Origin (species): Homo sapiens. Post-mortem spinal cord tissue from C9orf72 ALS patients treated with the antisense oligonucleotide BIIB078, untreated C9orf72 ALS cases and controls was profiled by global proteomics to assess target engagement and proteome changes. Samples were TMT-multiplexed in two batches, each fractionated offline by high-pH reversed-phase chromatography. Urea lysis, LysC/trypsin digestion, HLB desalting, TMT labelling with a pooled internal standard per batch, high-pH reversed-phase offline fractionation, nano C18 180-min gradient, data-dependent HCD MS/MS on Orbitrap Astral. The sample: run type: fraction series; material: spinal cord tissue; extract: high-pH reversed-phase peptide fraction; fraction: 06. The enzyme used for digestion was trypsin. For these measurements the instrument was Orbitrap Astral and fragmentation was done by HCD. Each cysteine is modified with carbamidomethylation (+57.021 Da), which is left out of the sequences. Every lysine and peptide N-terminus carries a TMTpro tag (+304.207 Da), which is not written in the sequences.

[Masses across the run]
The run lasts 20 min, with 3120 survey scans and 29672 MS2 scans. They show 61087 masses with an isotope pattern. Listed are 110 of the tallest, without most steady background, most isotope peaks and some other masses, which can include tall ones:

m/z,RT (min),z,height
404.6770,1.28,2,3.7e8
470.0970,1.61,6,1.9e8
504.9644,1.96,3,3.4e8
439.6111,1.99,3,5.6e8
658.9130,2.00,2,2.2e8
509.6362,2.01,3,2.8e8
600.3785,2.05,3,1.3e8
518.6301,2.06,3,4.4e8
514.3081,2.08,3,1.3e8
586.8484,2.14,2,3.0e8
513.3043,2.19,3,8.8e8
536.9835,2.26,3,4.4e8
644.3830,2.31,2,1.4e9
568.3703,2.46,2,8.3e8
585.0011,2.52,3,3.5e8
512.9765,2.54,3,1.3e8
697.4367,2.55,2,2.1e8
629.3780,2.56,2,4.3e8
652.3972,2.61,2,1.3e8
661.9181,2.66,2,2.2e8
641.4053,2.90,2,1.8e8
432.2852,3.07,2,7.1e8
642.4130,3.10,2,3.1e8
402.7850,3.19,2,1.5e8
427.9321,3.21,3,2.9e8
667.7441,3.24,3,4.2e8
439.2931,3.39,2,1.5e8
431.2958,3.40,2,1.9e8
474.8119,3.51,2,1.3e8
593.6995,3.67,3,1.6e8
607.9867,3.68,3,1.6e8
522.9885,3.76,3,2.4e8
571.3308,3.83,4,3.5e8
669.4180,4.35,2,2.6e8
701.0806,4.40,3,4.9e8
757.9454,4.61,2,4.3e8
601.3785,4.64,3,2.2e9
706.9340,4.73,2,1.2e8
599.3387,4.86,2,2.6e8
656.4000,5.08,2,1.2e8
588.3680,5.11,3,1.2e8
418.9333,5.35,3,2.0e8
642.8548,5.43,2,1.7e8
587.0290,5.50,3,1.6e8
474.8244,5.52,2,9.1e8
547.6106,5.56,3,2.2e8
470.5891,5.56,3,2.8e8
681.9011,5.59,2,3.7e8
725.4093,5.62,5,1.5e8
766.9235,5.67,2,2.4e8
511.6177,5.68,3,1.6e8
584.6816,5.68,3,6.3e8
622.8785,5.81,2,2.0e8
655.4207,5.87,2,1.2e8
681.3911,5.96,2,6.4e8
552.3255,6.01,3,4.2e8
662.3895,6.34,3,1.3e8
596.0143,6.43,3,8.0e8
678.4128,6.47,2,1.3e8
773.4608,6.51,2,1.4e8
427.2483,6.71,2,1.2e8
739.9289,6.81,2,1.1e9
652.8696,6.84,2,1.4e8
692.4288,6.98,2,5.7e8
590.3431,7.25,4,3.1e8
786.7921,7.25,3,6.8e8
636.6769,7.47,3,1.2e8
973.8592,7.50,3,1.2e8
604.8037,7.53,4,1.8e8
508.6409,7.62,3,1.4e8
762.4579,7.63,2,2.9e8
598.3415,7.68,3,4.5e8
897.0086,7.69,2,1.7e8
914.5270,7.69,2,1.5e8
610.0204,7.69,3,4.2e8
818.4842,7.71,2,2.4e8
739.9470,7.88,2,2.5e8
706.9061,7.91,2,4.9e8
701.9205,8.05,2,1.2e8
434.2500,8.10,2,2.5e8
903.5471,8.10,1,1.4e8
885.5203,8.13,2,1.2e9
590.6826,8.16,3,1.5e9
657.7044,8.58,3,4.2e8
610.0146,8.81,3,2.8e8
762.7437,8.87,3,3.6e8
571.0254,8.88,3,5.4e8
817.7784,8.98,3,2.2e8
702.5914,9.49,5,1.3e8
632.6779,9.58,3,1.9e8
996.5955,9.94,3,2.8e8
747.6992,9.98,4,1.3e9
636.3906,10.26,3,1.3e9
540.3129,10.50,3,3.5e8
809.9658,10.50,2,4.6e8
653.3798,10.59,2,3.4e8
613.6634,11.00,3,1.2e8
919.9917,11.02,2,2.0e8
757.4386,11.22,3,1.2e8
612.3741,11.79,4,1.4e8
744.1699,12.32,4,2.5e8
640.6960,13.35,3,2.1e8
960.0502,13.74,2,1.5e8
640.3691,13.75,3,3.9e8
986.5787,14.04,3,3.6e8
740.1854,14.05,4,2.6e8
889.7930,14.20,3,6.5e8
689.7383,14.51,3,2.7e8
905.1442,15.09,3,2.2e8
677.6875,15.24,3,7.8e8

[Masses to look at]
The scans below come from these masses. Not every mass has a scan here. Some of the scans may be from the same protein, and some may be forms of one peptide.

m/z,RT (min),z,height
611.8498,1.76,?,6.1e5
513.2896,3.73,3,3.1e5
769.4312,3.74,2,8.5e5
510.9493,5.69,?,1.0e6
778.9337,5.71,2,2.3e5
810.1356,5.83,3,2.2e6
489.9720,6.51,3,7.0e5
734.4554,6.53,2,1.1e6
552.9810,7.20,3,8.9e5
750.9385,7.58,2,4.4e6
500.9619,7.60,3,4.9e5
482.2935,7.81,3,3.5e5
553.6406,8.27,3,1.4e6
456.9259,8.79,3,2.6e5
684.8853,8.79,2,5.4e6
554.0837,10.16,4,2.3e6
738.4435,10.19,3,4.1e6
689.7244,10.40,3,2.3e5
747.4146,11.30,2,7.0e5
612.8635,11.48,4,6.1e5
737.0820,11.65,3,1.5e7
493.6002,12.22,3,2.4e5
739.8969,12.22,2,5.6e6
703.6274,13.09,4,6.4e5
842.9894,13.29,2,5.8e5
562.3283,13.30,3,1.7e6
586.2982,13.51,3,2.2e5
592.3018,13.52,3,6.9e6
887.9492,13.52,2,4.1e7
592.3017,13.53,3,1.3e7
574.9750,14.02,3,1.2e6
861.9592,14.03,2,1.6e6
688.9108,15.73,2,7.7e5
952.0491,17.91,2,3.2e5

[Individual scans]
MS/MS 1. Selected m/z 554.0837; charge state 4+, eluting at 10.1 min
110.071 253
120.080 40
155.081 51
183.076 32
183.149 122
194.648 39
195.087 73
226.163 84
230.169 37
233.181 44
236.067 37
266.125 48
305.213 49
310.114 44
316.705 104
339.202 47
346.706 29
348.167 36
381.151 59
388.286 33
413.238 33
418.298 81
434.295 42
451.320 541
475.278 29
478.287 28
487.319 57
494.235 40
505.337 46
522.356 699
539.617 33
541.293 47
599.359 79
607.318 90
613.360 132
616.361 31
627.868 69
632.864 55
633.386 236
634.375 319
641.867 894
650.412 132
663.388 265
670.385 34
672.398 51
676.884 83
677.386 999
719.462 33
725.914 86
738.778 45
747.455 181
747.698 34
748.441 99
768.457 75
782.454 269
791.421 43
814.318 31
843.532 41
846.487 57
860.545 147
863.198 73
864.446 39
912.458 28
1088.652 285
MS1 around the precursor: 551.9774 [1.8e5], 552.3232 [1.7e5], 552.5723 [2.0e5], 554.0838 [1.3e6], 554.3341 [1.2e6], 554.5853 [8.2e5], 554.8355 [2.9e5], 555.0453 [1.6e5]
Interpreted peaks:
ion	m/z
imm H	110.071
internal HG	195.087
y1²⁺	226.163
internal HGA	266.125
tag ion	305.213
internal DHG	310.114
internal PIQ	339.202
internal DHGA	381.151
b1	418.298
y1-NH3	434.295
y1	451.320
b2-H2O	487.319
b2	505.337
y2	522.356
b8²⁺	613.360
b3-H2O	616.361
b9-H2O²⁺	632.864
y3-NH3	633.386
b3	634.375
b9²⁺	641.867
y3	650.412
b10²⁺	677.386
a4	719.462
b11²⁺	725.914
b4	747.455
b12²⁺	782.454
y5-NH3	843.532
b13²⁺	846.487
b5	860.545
b7	1088.652
Match: ISEILLDHGAPIQAK - 0.99
Protein: Ankyrin-1 (ANK1, P16157)

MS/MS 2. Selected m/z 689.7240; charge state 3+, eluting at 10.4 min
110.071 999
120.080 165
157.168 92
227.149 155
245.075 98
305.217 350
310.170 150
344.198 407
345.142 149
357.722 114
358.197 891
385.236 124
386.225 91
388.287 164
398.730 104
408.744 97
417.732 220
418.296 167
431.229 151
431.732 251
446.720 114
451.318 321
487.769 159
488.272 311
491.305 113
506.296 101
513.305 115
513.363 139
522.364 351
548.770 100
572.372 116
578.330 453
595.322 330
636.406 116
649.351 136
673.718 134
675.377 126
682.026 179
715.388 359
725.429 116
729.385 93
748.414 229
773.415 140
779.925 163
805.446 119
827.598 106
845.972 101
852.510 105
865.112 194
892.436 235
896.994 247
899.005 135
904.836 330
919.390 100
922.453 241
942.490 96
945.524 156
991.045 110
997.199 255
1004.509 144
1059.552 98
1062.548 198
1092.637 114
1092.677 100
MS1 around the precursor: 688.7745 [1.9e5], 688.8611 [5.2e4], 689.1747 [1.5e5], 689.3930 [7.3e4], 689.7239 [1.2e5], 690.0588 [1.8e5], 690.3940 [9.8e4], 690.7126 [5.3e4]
Interpreted peaks:
ion	m/z
imm H	110.071
imm F	120.080
tag ion	305.217
b3²⁺	358.197
b1	418.296
b4²⁺	431.732
y1	451.318
b5²⁺	488.272
y2	522.364
b2	578.330
b7²⁺	595.322
y3	636.406
b3	715.388
b10²⁺	773.415
y7	1092.637
Match: LCHFIVDELNAK - 0.99
Protein: Beta-soluble NSF attachment protein (NAPB, Q9H115)

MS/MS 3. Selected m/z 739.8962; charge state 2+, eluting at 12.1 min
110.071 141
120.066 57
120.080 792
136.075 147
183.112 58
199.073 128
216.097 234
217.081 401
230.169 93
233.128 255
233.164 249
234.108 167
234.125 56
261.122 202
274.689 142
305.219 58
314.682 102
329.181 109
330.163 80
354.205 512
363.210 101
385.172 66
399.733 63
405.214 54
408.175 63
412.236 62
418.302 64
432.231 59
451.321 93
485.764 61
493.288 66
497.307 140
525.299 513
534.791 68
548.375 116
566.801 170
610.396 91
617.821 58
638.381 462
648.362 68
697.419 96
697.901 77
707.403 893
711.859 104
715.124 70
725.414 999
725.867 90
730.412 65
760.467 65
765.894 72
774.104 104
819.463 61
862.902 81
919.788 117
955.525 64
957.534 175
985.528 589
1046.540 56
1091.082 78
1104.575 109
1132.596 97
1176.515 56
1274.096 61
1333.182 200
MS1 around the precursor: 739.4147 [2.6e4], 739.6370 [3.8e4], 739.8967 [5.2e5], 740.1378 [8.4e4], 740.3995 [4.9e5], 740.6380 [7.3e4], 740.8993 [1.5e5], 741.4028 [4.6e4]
Interpreted peaks:
ion	m/z
y1	120.066
imm F	120.080
imm Y	136.075
y2-H2O	216.097
y2-NH3	217.081
internal PY-CO	233.128
y2	234.108
internal PY	261.122
y3-H2O	329.181
y3-NH3	330.163
a2	497.307
b2	525.299
b3	638.381
a4	697.419
b4-H2O	707.403
b4	725.414
a6	957.534
b6	985.528
b7	1132.596
Match: GYISPYFINT - 0.99
Protein: 60 kDa heat shock protein, mitochondrial (HSPD1, P10809)

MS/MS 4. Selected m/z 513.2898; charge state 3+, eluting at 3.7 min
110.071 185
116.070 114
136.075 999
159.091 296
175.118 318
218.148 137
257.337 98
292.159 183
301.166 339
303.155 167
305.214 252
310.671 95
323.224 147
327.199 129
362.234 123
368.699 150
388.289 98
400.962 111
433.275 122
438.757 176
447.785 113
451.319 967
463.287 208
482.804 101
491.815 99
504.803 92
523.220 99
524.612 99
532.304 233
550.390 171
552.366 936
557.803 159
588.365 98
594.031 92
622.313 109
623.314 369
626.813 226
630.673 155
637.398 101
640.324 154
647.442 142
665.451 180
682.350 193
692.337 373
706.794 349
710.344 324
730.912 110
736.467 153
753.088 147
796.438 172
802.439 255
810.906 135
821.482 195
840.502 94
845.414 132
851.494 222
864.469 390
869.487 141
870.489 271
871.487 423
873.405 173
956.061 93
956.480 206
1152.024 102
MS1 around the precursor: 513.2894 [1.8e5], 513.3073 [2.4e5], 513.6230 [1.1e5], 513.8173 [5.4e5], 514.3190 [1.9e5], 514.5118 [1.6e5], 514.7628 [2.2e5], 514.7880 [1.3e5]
Interpreted peaks:
ion	m/z
imm Y	136.075
tag ion	305.214
b1	362.234
y1	451.319
b2	463.287
y2	552.366
b3	623.314
y3-H2O	647.442
y3	665.451
a4	682.350
b4-H2O	692.337
b4	710.344
a5	845.414
b5	873.405
Match: GTCSYLTK - 0.99
Protein: Phosphorylase b kinase regulatory subunit beta (PHKB, Q93100)

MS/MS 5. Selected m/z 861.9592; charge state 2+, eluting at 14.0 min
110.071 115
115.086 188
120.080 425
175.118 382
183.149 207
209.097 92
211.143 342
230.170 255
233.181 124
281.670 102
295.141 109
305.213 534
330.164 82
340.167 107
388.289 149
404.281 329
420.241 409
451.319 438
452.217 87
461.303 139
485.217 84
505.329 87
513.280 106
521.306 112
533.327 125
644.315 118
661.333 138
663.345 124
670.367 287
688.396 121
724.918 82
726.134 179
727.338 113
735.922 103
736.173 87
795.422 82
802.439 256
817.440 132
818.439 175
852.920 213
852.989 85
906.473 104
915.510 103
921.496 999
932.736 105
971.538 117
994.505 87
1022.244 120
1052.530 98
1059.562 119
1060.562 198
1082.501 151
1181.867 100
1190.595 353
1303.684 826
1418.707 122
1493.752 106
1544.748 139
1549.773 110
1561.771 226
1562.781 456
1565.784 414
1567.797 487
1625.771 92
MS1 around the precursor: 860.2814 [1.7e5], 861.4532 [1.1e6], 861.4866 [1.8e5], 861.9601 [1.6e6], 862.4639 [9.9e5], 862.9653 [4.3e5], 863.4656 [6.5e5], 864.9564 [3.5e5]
Interpreted peaks:
ion	m/z
imm F	120.080
y1	175.118
tag ion	305.213
b1	420.241
a2	505.329
b2	533.327
y5-NH3	644.315
b6	915.510
y7	921.496
y10	1190.595
y11	1303.684
Match: DLPGDLFNQLMR - 0.98
Protein: Trafficking protein particle complex subunit 13 (TRAPPC13, A5PLN9)
Probable co-eluting peptide: WGDIEFPPPFGR/2 at m/z 861.45, with b3 663.345, y6 670.367, y7 817.440, b6 1052.530, y9 1059.562

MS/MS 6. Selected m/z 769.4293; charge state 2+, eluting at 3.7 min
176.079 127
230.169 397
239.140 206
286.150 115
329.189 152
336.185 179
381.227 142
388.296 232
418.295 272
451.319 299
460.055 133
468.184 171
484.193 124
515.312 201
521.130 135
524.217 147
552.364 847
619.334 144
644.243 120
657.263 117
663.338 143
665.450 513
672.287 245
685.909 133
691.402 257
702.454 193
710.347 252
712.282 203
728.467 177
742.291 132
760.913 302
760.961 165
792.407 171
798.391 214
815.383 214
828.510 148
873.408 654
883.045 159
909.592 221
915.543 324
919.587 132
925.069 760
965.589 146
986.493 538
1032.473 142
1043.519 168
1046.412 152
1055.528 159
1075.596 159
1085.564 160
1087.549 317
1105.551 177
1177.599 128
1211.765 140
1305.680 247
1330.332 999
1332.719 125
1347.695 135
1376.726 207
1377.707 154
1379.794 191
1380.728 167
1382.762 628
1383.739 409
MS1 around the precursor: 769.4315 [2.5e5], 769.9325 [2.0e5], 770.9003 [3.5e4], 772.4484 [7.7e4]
The same neutral mass as scan 4, at another charge and at about the same time. Recurring here: scan 4's b4, b5, y1, y2 and y3.
Interpreted peaks:
ion	m/z
y1	451.319
internal CSYL	524.217
y2	552.364
y3	665.450
b4	710.347
prec-NH3²⁺	760.913
y4	828.510
b5	873.408
y5	915.543
b6	986.493
b7	1087.549
Match: GTCSYLTK - 0.99
Protein: Phosphorylase b kinase regulatory subunit beta (PHKB, Q93100)

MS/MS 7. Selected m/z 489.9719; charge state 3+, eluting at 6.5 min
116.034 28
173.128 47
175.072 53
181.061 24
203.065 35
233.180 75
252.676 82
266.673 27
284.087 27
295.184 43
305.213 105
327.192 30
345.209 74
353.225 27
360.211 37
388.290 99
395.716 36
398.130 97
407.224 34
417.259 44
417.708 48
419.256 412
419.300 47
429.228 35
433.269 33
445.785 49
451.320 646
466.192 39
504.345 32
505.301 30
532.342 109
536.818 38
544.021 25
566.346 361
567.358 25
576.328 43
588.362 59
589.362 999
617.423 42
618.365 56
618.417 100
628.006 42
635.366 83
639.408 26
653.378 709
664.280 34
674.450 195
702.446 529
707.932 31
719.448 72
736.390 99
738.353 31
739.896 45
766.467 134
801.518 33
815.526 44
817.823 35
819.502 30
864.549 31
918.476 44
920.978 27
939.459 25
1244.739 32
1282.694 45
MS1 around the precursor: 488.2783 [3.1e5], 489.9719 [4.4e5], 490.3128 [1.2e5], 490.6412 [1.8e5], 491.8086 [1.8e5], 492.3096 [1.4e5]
Interpreted peaks:
ion	m/z
internal SD-CO	175.072
internal SD	203.065
tag ion	305.213
y3²⁺	327.192
b1	419.256
y1	451.320
a2	504.345
b2	532.342
y2	566.346
b3	589.362
y3-H2O	635.366
y3	653.378
a4	674.450
b4	702.446
y4	766.467
b5	815.526
Match: NIGIISDK - 0.99
Protein: Disintegrin and metalloproteinase domain-containing protein 22 (ADAM22, Q9P0K1)

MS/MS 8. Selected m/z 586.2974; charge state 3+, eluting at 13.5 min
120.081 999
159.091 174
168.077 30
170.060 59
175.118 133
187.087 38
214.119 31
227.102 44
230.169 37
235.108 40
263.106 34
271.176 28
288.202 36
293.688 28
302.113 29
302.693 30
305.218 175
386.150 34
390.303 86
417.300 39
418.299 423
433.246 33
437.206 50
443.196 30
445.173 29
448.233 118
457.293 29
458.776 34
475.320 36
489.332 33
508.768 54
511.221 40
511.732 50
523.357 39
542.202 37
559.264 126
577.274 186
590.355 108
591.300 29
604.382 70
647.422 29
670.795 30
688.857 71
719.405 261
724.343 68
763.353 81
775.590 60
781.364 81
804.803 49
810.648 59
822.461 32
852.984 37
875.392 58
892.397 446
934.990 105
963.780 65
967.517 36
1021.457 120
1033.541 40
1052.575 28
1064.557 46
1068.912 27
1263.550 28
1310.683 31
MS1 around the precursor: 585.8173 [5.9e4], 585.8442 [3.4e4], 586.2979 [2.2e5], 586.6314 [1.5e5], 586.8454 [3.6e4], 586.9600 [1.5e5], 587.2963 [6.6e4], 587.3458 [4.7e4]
Interpreted peaks: no ion series assigned
Match: no confident match

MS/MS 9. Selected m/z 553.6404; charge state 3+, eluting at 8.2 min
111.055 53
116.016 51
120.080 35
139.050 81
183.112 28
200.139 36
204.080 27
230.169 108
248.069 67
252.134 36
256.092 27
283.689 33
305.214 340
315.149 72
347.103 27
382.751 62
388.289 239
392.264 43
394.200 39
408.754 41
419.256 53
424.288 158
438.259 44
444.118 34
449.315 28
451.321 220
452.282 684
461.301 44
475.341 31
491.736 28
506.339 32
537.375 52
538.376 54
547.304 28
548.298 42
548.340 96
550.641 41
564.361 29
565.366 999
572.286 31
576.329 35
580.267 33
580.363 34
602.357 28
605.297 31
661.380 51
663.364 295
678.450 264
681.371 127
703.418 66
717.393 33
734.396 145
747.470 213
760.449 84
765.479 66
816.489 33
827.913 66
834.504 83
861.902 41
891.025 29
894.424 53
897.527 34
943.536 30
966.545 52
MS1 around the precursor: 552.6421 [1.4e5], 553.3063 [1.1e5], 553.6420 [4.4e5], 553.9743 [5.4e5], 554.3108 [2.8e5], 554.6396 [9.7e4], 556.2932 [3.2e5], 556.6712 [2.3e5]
Interpreted peaks:
ion	m/z
imm F	120.080
internal SC	248.069
tag ion	305.214
internal CAD	347.103
a1	424.288
internal CADD(-18.01)	444.118
y1	451.321
b1	452.282
a2	537.375
y2	548.340
b2	565.366
y3	663.364
b3	678.450
y4	734.396
b4-H2O	747.470
b4	765.479
y5	894.424
Match: FILSCADD(-18.01)K - 0.80 or FILSCAD(-18.01)DK - 0.10
Protein: Platelet-activating factor acetylhydrolase IB subunit beta (PAFAH1B1, P43034)

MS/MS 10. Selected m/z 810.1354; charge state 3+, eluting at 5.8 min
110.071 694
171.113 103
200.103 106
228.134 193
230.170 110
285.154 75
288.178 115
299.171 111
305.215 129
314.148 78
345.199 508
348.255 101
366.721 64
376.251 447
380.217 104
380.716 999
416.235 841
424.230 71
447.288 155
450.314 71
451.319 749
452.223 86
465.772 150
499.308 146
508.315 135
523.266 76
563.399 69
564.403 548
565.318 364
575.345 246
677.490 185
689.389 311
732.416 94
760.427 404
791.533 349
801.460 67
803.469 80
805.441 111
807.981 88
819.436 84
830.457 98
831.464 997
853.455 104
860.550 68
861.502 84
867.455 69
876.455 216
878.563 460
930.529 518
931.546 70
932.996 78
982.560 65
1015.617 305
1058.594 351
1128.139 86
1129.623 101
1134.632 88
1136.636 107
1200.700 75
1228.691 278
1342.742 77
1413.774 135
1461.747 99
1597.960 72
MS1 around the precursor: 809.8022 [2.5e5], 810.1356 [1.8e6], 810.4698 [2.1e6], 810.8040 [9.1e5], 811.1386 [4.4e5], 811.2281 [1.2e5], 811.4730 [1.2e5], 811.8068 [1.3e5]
Interpreted peaks:
ion	m/z
imm H	110.071
internal AV	171.113
internal AQ	200.103
internal VQ	228.134
internal AVN	285.154
internal AVQ	299.171
tag ion	305.215
internal AQN	314.148
a1	348.255
b1	376.251
b2	447.288
y1	451.319
internal HSNI	452.223
y6-H2O²⁺	499.308
y6²⁺	508.315
y2	564.403
b3	575.345
y3	677.490
b4	689.389
b5	760.427
y4	791.533
a6	803.469
b14²⁺	819.436
b6	831.464
y5-H2O	860.550
y14-H2O²⁺	861.502
b15-H2O²⁺	867.455
b15²⁺	876.455
y5	878.563
b7	930.529
b16²⁺	932.996
y16-H2O²⁺	982.560
y6	1015.617
b8	1058.594
b9	1129.623
y8	1200.700
b10	1228.691
b11	1342.742
b12	1413.774
Match: AAQNAAVQAVNAHSNILK - 0.99
Protein: MICOS complex subunit MIC60 (IMMT, Q16891)

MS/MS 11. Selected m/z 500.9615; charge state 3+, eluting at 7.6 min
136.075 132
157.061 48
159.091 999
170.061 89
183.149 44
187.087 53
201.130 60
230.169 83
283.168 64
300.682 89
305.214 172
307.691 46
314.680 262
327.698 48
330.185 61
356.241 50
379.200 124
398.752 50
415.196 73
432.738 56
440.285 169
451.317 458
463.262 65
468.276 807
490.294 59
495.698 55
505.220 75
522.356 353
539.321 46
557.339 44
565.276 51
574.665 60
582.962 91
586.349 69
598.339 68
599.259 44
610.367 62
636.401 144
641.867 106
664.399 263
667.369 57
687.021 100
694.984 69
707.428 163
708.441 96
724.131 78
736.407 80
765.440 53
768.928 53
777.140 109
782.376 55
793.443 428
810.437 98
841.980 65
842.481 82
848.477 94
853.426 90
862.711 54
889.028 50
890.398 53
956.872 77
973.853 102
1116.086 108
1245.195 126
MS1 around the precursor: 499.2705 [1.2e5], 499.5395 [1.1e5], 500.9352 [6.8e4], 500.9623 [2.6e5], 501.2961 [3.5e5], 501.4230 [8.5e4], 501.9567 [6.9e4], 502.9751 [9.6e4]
Interpreted peaks:
ion	m/z
imm Y	136.075
imm W	159.091
tag ion	305.214
internal VEW	415.196
a1	440.285
y1	451.317
b1	468.276
y2	522.356
a3	636.401
b3	664.399
y3	708.441
b4	793.443
Match: YPVEWAK - 0.95
Protein: Zinc finger C2HC domain-containing protein 1A (ZC2HC1A, Q96GY0)

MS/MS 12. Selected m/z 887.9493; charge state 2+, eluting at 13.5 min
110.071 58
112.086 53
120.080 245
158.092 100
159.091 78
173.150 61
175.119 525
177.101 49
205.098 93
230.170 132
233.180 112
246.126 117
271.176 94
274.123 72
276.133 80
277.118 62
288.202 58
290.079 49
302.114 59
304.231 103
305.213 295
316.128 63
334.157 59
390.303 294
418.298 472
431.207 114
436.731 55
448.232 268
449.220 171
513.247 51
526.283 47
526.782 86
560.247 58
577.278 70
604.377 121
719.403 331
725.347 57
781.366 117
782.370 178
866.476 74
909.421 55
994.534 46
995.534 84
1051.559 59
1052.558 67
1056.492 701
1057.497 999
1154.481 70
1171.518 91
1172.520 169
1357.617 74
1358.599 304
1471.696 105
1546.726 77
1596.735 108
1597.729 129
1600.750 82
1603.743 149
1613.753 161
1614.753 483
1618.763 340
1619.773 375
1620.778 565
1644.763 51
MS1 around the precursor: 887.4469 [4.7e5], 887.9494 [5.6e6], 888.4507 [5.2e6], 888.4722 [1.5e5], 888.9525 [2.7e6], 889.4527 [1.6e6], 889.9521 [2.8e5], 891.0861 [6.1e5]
Interpreted peaks:
ion	m/z
imm R-NH3	112.086
imm F	120.080
y1-NH3	158.092
imm W	159.091
y1	175.119
y2-NH3	271.176
y2	288.202
tag ion	305.213
a1	390.303
b1	418.298
y3-NH3	431.207
y3	448.232
y4-NH3	560.247
y4	577.278
b2	604.377
b3	719.403
y6	781.366
b4	866.476
y7	909.421
b5	994.534
b6	1051.559
b6 iso1	1052.558
y8	1056.492
y9-NH3	1154.481
y9	1171.518
Match: LWDFQGFECIR - 0.99
Protein: Platelet-activating factor acetylhydrolase IB subunit beta (PAFAH1B1, P43034)

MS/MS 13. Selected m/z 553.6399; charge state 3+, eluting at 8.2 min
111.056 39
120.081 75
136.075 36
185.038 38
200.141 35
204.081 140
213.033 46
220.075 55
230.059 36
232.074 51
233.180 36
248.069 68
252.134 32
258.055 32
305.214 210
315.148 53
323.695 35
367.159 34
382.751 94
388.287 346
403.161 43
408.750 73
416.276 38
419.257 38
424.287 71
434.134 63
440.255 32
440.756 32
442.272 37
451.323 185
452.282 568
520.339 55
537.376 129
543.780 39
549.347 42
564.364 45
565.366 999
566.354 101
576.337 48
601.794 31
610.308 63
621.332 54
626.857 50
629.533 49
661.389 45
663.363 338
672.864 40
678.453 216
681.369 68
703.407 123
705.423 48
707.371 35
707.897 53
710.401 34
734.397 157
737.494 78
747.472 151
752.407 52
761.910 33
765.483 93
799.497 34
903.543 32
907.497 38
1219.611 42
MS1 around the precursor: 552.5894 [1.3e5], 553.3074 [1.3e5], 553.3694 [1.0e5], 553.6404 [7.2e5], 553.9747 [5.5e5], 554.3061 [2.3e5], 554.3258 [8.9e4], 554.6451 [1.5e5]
Interpreted peaks:
ion	m/z
imm F	120.081
internal CA-CO	204.081
internal SC-CO	220.075
internal SC-H2O	230.059
internal CA	232.074
internal SC	248.069
tag ion	305.214
a1	424.287
y1	451.323
b1	452.282
a2	537.376
b2	565.366
y2	566.354
y3	663.363
b3	678.453
y4	734.397
b4-H2O	747.472
b4	765.483
b5-H2O	907.497
Match: FILSCAD(-18.01)DK - 0.75 or FILS(-18.01)CADDK - 0.10
Protein: Platelet-activating factor acetylhydrolase IB subunit beta (PAFAH1B1, P43034)

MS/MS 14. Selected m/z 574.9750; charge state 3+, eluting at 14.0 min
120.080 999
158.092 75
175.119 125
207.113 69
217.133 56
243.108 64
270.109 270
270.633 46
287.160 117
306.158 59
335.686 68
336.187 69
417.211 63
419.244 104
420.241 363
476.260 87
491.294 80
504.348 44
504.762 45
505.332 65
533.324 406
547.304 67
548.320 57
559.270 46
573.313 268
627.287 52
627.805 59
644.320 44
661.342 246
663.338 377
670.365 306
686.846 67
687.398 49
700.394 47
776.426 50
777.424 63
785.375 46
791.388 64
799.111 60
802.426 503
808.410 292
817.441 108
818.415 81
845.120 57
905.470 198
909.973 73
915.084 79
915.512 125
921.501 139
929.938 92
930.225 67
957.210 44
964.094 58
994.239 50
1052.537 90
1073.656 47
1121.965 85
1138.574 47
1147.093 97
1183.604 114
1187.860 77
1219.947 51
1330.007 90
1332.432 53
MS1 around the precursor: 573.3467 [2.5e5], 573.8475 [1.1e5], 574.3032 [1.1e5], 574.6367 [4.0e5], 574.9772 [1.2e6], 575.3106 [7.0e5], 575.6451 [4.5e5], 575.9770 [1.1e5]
Same neutral mass as scan 5, in a different charge state and at about the same time. The peaks in common include scan 5's b1, b2, b6, y1 and y7.
Interpreted peaks:
ion	m/z
imm F	120.080
y1-NH3	158.092
y1	175.119
internal NQ	243.108
internal PGD	270.109
y2	306.158
y3	419.244
b1	420.241
a2	505.332
b2	533.324
y4	547.304
y5-NH3	644.320
y5	661.342
b4	687.398
y6-NH3	791.388
b5	802.426
y6	808.410
b6	915.512
y7	921.501
Match: DLPGDLFNQLMR - 0.99
Protein: Trafficking protein particle complex subunit 13 (TRAPPC13, A5PLN9)
Probable co-eluting peptide: WGDIEFPPPFGR/3 at m/z 574.64, with y4 476.260, y5 573.313, b3 663.338, y6 670.365, b4 776.426, b5 905.470, b6 1052.537

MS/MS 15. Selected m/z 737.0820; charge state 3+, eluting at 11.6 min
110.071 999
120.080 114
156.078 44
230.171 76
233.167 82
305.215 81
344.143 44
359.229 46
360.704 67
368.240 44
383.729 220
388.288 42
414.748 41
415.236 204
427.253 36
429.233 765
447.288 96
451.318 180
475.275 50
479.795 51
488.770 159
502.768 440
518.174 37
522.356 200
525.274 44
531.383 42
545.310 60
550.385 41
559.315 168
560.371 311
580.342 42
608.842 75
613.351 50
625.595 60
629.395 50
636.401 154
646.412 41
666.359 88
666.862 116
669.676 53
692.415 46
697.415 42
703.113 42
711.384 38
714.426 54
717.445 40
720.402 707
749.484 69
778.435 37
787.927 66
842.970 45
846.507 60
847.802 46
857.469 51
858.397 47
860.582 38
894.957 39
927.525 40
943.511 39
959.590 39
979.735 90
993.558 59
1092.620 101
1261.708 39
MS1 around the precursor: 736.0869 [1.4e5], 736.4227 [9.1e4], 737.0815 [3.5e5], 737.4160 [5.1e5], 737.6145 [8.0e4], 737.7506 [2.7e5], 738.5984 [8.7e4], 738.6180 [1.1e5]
Against scan 2, this peptide measures about 142.07 Da heavier. The peaks in common include that scan's y1, y2, y3 and y7. Moved by the same mass, divided by the ion's charge: scan 2's b1 to 560.371 (b3 here), b2 to 720.402 (b4 here), b3 to 857.469 (b5 here), b3²⁺ to 429.233 (b5²⁺ here), b4²⁺ to 502.768 (b6²⁺ here).
Interpreted peaks:
ion	m/z
imm H	110.071
imm F	120.080
tag ion	305.215
internal VDE	344.143
b5²⁺	429.233
b2	447.288
y1	451.318
y6-NH3²⁺	488.770
b6²⁺	502.768
y2	522.356
b7²⁺	559.315
b3	560.371
b8²⁺	608.842
y3	636.401
b9²⁺	666.359
b9²⁺ iso1	666.862
b4	720.402
y4	749.484
b5	857.469
y6	993.558
y7	1092.620
Match: AALCHFIVDELNAK - 0.99
Protein: Beta-soluble NSF attachment protein (NAPB, Q9H115)

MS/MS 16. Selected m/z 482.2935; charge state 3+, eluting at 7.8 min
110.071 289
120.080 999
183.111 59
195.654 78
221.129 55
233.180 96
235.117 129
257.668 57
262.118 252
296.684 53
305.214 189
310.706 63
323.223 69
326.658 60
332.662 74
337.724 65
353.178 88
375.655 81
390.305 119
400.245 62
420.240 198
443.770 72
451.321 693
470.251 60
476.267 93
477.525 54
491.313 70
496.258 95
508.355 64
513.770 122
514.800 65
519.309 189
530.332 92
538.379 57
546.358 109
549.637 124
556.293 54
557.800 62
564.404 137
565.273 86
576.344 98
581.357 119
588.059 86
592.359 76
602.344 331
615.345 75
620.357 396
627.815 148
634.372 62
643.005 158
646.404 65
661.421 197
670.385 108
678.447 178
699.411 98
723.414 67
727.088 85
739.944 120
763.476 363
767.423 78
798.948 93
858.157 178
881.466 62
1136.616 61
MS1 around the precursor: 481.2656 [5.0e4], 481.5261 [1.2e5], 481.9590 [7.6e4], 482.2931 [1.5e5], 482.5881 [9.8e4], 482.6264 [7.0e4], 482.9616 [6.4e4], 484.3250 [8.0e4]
Interpreted peaks:
ion	m/z
imm F	120.080
internal FN	262.118
tag ion	305.214
b1	420.240
y1	451.321
a2	491.313
b2	519.309
y2	564.404
a3	592.359
b3-H2O	602.344
b3	620.357
y3-NH3	661.421
y3	678.447
b4	767.423
b5	881.466
Match: DVTFNLK - 0.99
Protein: Oxysterol-binding protein-related protein 9 (OSBPL9, Q96SU4)

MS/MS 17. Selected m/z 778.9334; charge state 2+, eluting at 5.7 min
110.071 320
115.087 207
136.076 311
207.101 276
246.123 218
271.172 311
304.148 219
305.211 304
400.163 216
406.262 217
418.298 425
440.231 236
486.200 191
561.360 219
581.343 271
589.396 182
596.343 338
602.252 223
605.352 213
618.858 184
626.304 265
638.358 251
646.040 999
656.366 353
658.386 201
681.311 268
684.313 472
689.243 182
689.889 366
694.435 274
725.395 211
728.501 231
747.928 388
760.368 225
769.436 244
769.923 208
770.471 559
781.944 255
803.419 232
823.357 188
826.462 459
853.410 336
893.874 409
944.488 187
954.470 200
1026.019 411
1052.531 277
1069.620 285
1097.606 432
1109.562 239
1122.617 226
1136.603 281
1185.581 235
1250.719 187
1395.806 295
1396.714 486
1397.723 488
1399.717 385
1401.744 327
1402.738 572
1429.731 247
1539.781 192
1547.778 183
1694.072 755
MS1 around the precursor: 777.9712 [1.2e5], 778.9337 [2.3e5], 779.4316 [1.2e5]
Interpreted peaks:
ion	m/z
imm Y	136.076
y2	207.101
y3	304.148
tag ion	305.211
b1	406.262
b9-NH3²⁺	618.858
b3-H2O	638.358
b3	656.366
b4	769.436
prec-H2O²⁺	769.923
b5	826.462
a8	1069.620
b8	1097.606
Match: TYSLGSALRPST - 0.99
Protein: Vimentin (VIM, P08670)

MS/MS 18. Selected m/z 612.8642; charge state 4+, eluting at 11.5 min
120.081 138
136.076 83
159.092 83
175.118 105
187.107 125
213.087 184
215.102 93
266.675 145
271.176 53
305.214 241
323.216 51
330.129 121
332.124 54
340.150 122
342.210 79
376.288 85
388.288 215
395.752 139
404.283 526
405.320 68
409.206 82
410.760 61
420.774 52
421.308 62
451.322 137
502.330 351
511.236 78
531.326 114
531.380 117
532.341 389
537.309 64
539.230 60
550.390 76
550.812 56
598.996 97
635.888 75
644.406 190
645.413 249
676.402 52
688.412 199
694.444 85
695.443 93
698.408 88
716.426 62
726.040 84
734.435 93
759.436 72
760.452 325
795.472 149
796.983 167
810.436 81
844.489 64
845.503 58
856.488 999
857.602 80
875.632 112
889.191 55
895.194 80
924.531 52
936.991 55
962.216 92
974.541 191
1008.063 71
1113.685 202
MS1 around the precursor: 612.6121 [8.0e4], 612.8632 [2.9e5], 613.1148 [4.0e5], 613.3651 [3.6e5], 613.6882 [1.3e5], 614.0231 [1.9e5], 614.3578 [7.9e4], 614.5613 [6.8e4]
Interpreted peaks:
ion	m/z
y1	175.118
internal VS	187.107
internal PD	213.087
internal DV	215.102
y2-NH3	271.176
tag ion	305.214
internal DVD	330.129
y3-NH3	342.210
a1	376.288
b1	404.283
y5	531.326
b2	532.341
y9-H2O²⁺	635.888
y6	644.406
y10²⁺	688.412
internal DVSK	734.435
y7	759.436
b4	760.452
y12²⁺	795.472
b9²⁺	796.983
b10²⁺	845.503
y8	856.488
b6	974.541
Match: VQIDVDVSKPDLTAALR - 0.99
Protein: Vimentin (VIM, P08670)

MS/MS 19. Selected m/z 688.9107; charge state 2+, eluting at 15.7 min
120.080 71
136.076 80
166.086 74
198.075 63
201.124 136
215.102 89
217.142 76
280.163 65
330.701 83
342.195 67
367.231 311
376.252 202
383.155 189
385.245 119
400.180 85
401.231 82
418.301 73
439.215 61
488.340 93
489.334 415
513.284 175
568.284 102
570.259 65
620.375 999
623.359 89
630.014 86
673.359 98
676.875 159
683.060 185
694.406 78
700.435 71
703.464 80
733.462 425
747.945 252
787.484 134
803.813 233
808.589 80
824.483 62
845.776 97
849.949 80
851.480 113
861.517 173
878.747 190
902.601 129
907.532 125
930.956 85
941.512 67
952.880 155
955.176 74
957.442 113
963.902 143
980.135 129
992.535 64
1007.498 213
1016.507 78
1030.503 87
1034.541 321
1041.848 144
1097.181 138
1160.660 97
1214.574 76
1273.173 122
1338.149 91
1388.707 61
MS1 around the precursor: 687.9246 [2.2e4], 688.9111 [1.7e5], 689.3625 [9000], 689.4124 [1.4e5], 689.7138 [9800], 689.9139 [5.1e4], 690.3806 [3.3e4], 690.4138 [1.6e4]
Interpreted peaks:
ion	m/z
b1	376.252
internal QGVD	400.180
b2	489.334
b3	620.375
b4	733.462
b5	861.517
Match: ALMLQGVDLL - 0.95
Protein: 60 kDa heat shock protein, mitochondrial (HSPD1, P10809)

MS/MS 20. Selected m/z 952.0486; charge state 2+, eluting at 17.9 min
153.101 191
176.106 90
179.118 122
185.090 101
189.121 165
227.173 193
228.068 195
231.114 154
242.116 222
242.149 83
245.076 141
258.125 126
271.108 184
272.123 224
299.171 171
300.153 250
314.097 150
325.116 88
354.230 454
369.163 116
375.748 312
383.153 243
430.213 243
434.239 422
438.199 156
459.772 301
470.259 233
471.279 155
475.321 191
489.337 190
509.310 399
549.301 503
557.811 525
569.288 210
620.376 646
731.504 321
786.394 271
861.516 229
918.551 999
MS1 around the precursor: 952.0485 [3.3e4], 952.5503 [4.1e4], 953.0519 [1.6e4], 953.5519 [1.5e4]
Compared with scan 19, this peptide measures about 526.28 Da heavier. The peaks in common include scan 19's b2, b3 and b5.
Interpreted peaks:
ion	m/z
y2	189.121
internal AVA	242.149
internal GVD	272.123
internal LQG	299.171
internal LAD	300.153
internal MLQG	430.213
b2	489.337
b3	620.376
b5	861.516
b6	918.551
Match: ALMLQGVDLLADAVAV - 0.60
Protein: 60 kDa heat shock protein, mitochondrial (HSPD1, P10809), if the peptide is right

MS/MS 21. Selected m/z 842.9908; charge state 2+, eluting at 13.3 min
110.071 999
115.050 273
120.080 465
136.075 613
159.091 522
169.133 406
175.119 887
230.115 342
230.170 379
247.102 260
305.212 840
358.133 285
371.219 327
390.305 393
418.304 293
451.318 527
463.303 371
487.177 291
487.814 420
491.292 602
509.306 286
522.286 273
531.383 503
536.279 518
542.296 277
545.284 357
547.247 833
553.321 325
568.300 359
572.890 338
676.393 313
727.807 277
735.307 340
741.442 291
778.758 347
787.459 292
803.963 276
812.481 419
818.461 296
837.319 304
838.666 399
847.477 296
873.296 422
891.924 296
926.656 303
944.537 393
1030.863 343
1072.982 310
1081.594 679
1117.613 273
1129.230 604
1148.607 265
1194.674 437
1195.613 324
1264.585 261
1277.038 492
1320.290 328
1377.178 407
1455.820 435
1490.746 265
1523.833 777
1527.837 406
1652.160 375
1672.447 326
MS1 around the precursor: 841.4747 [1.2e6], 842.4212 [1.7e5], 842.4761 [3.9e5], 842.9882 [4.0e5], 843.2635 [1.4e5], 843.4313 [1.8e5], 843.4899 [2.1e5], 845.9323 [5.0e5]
Interpreted peaks:
ion	m/z
imm H	110.071
imm W	159.091
y1	175.119
tag ion	305.212
a1	463.303
b1	491.292
b3	741.442
b4	812.481
y8	944.537
y9	1081.594
y10	1194.674
Match: WIHALEETILR - 0.99
Protein: Oxysterol-binding protein-related protein 9 (OSBPL9, Q96SU4)

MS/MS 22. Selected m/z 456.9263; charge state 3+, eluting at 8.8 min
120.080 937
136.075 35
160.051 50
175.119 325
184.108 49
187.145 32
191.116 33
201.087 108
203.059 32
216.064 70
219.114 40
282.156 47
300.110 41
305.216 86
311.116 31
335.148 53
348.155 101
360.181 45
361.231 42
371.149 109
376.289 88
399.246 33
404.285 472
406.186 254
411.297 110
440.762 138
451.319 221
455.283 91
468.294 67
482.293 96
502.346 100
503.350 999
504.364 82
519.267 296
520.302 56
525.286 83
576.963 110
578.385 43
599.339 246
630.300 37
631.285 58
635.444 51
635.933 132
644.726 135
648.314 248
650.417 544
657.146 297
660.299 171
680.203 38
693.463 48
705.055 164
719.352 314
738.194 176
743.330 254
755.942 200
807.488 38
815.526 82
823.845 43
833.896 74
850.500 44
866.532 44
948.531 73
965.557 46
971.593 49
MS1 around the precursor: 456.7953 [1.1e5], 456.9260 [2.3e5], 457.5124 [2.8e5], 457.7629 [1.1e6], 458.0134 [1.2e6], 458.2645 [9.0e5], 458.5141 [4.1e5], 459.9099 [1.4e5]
Interpreted peaks:
ion	m/z
imm F	120.080
y1	175.119
internal FA-CO	191.116
internal AE	201.087
internal FA	219.114
tag ion	305.216
y2	335.148
internal FAE	348.155
y6²⁺	360.181
a1	376.289
b1	404.285
y3	406.186
b2	503.350
y4	519.267
y5-H2O	630.300
y5-NH3	631.285
y5	648.314
b3	650.417
y6	719.352
b5	850.500
Match: VVFAELACR - 0.99
Protein: ATP-binding cassette sub-family F member 1 (ABCF1, Q8NE71)

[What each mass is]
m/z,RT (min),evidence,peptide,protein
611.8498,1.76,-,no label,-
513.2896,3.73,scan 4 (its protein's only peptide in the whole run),GTCSYLTK,PHKB (rests on one peptide)
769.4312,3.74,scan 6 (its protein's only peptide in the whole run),GTCSYLTK,PHKB (rests on one peptide)
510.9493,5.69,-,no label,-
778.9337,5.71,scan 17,TYSLGSALRPST,VIM
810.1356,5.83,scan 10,AAQNAAVQAVNAHSNILK,IMMT
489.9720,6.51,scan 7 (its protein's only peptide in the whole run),NIGIISDK,ADAM22 (rests on one peptide)
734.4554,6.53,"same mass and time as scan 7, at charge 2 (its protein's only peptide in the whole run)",NIGIISDK,ADAM22 (rests on one peptide)
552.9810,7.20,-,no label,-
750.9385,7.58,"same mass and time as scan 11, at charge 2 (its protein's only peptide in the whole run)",YPVEWAK,ZC2HC1A (rests on one peptide)
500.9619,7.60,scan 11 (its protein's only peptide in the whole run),YPVEWAK,ZC2HC1A (rests on one peptide)
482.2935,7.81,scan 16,DVTFNLK,OSBPL9
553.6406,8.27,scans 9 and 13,FILSCADD(-18.01)K (site uncertain),PAFAH1B1
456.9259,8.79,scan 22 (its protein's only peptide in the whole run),VVFAELACR,ABCF1 (rests on one peptide)
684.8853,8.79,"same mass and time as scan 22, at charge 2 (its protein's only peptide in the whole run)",VVFAELACR,ABCF1 (rests on one peptide)
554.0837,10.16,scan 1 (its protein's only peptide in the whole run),ISEILLDHGAPIQAK,ANK1 (rests on one peptide)
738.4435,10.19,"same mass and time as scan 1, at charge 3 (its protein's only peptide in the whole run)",ISEILLDHGAPIQAK,ANK1 (rests on one peptide)
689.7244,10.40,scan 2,LCHFIVDELNAK,NAPB
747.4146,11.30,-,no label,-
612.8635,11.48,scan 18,VQIDVDVSKPDLTAALR,VIM
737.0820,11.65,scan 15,AALCHFIVDELNAK,NAPB
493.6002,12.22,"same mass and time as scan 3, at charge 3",GYISPYFINT,HSPD1
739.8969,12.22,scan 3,GYISPYFINT,HSPD1
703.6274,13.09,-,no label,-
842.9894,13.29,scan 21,WIHALEETILR,OSBPL9
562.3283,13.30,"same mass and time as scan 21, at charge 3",WIHALEETILR,OSBPL9
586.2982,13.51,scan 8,no label,-
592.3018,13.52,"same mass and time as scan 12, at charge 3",LWDFQGFECIR,PAFAH1B1
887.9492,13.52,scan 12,LWDFQGFECIR,PAFAH1B1
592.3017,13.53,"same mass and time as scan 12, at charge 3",LWDFQGFECIR,PAFAH1B1
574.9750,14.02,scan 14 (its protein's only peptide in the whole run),DLPGDLFNQLMR,TRAPPC13 (rests on one peptide)
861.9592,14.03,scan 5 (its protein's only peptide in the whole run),DLPGDLFNQLMR,TRAPPC13 (rests on one peptide)
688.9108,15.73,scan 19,ALMLQGVDLL,HSPD1
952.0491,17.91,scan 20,ALMLQGVDLLADAVAV (uncertain),"HSPD1, if the peptide is right"

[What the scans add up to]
- Scans 2 and 15: 2 peptides of Beta-soluble NSF attachment protein (NAPB, Q9H115). These scans cover residues 209-222 of its 298 residues.
- Scans 3 and 19: 2 peptides of 60 kDa heat shock protein, mitochondrial (HSPD1, P10809). These scans cover residues 38-47 and 222-231 of its 573 residues. Scan 20 may belong here too.
- Scans 9, 12 and 13: 2 peptides of Platelet-activating factor acetylhydrolase IB subunit beta (PAFAH1B1, P43034). These scans cover residues 176-186 and 352-360 of its 410 residues.
- Scans 16 and 21: 2 peptides of Oxysterol-binding protein-related protein 9 (OSBPL9, Q96SU4). These scans cover residues 90-100 and 671-677 of its 736 residues.
- Scans 17 and 18: 2 peptides of Vimentin (VIM, P08670). These scans cover residues 37-48 and 254-270 of its 466 residues.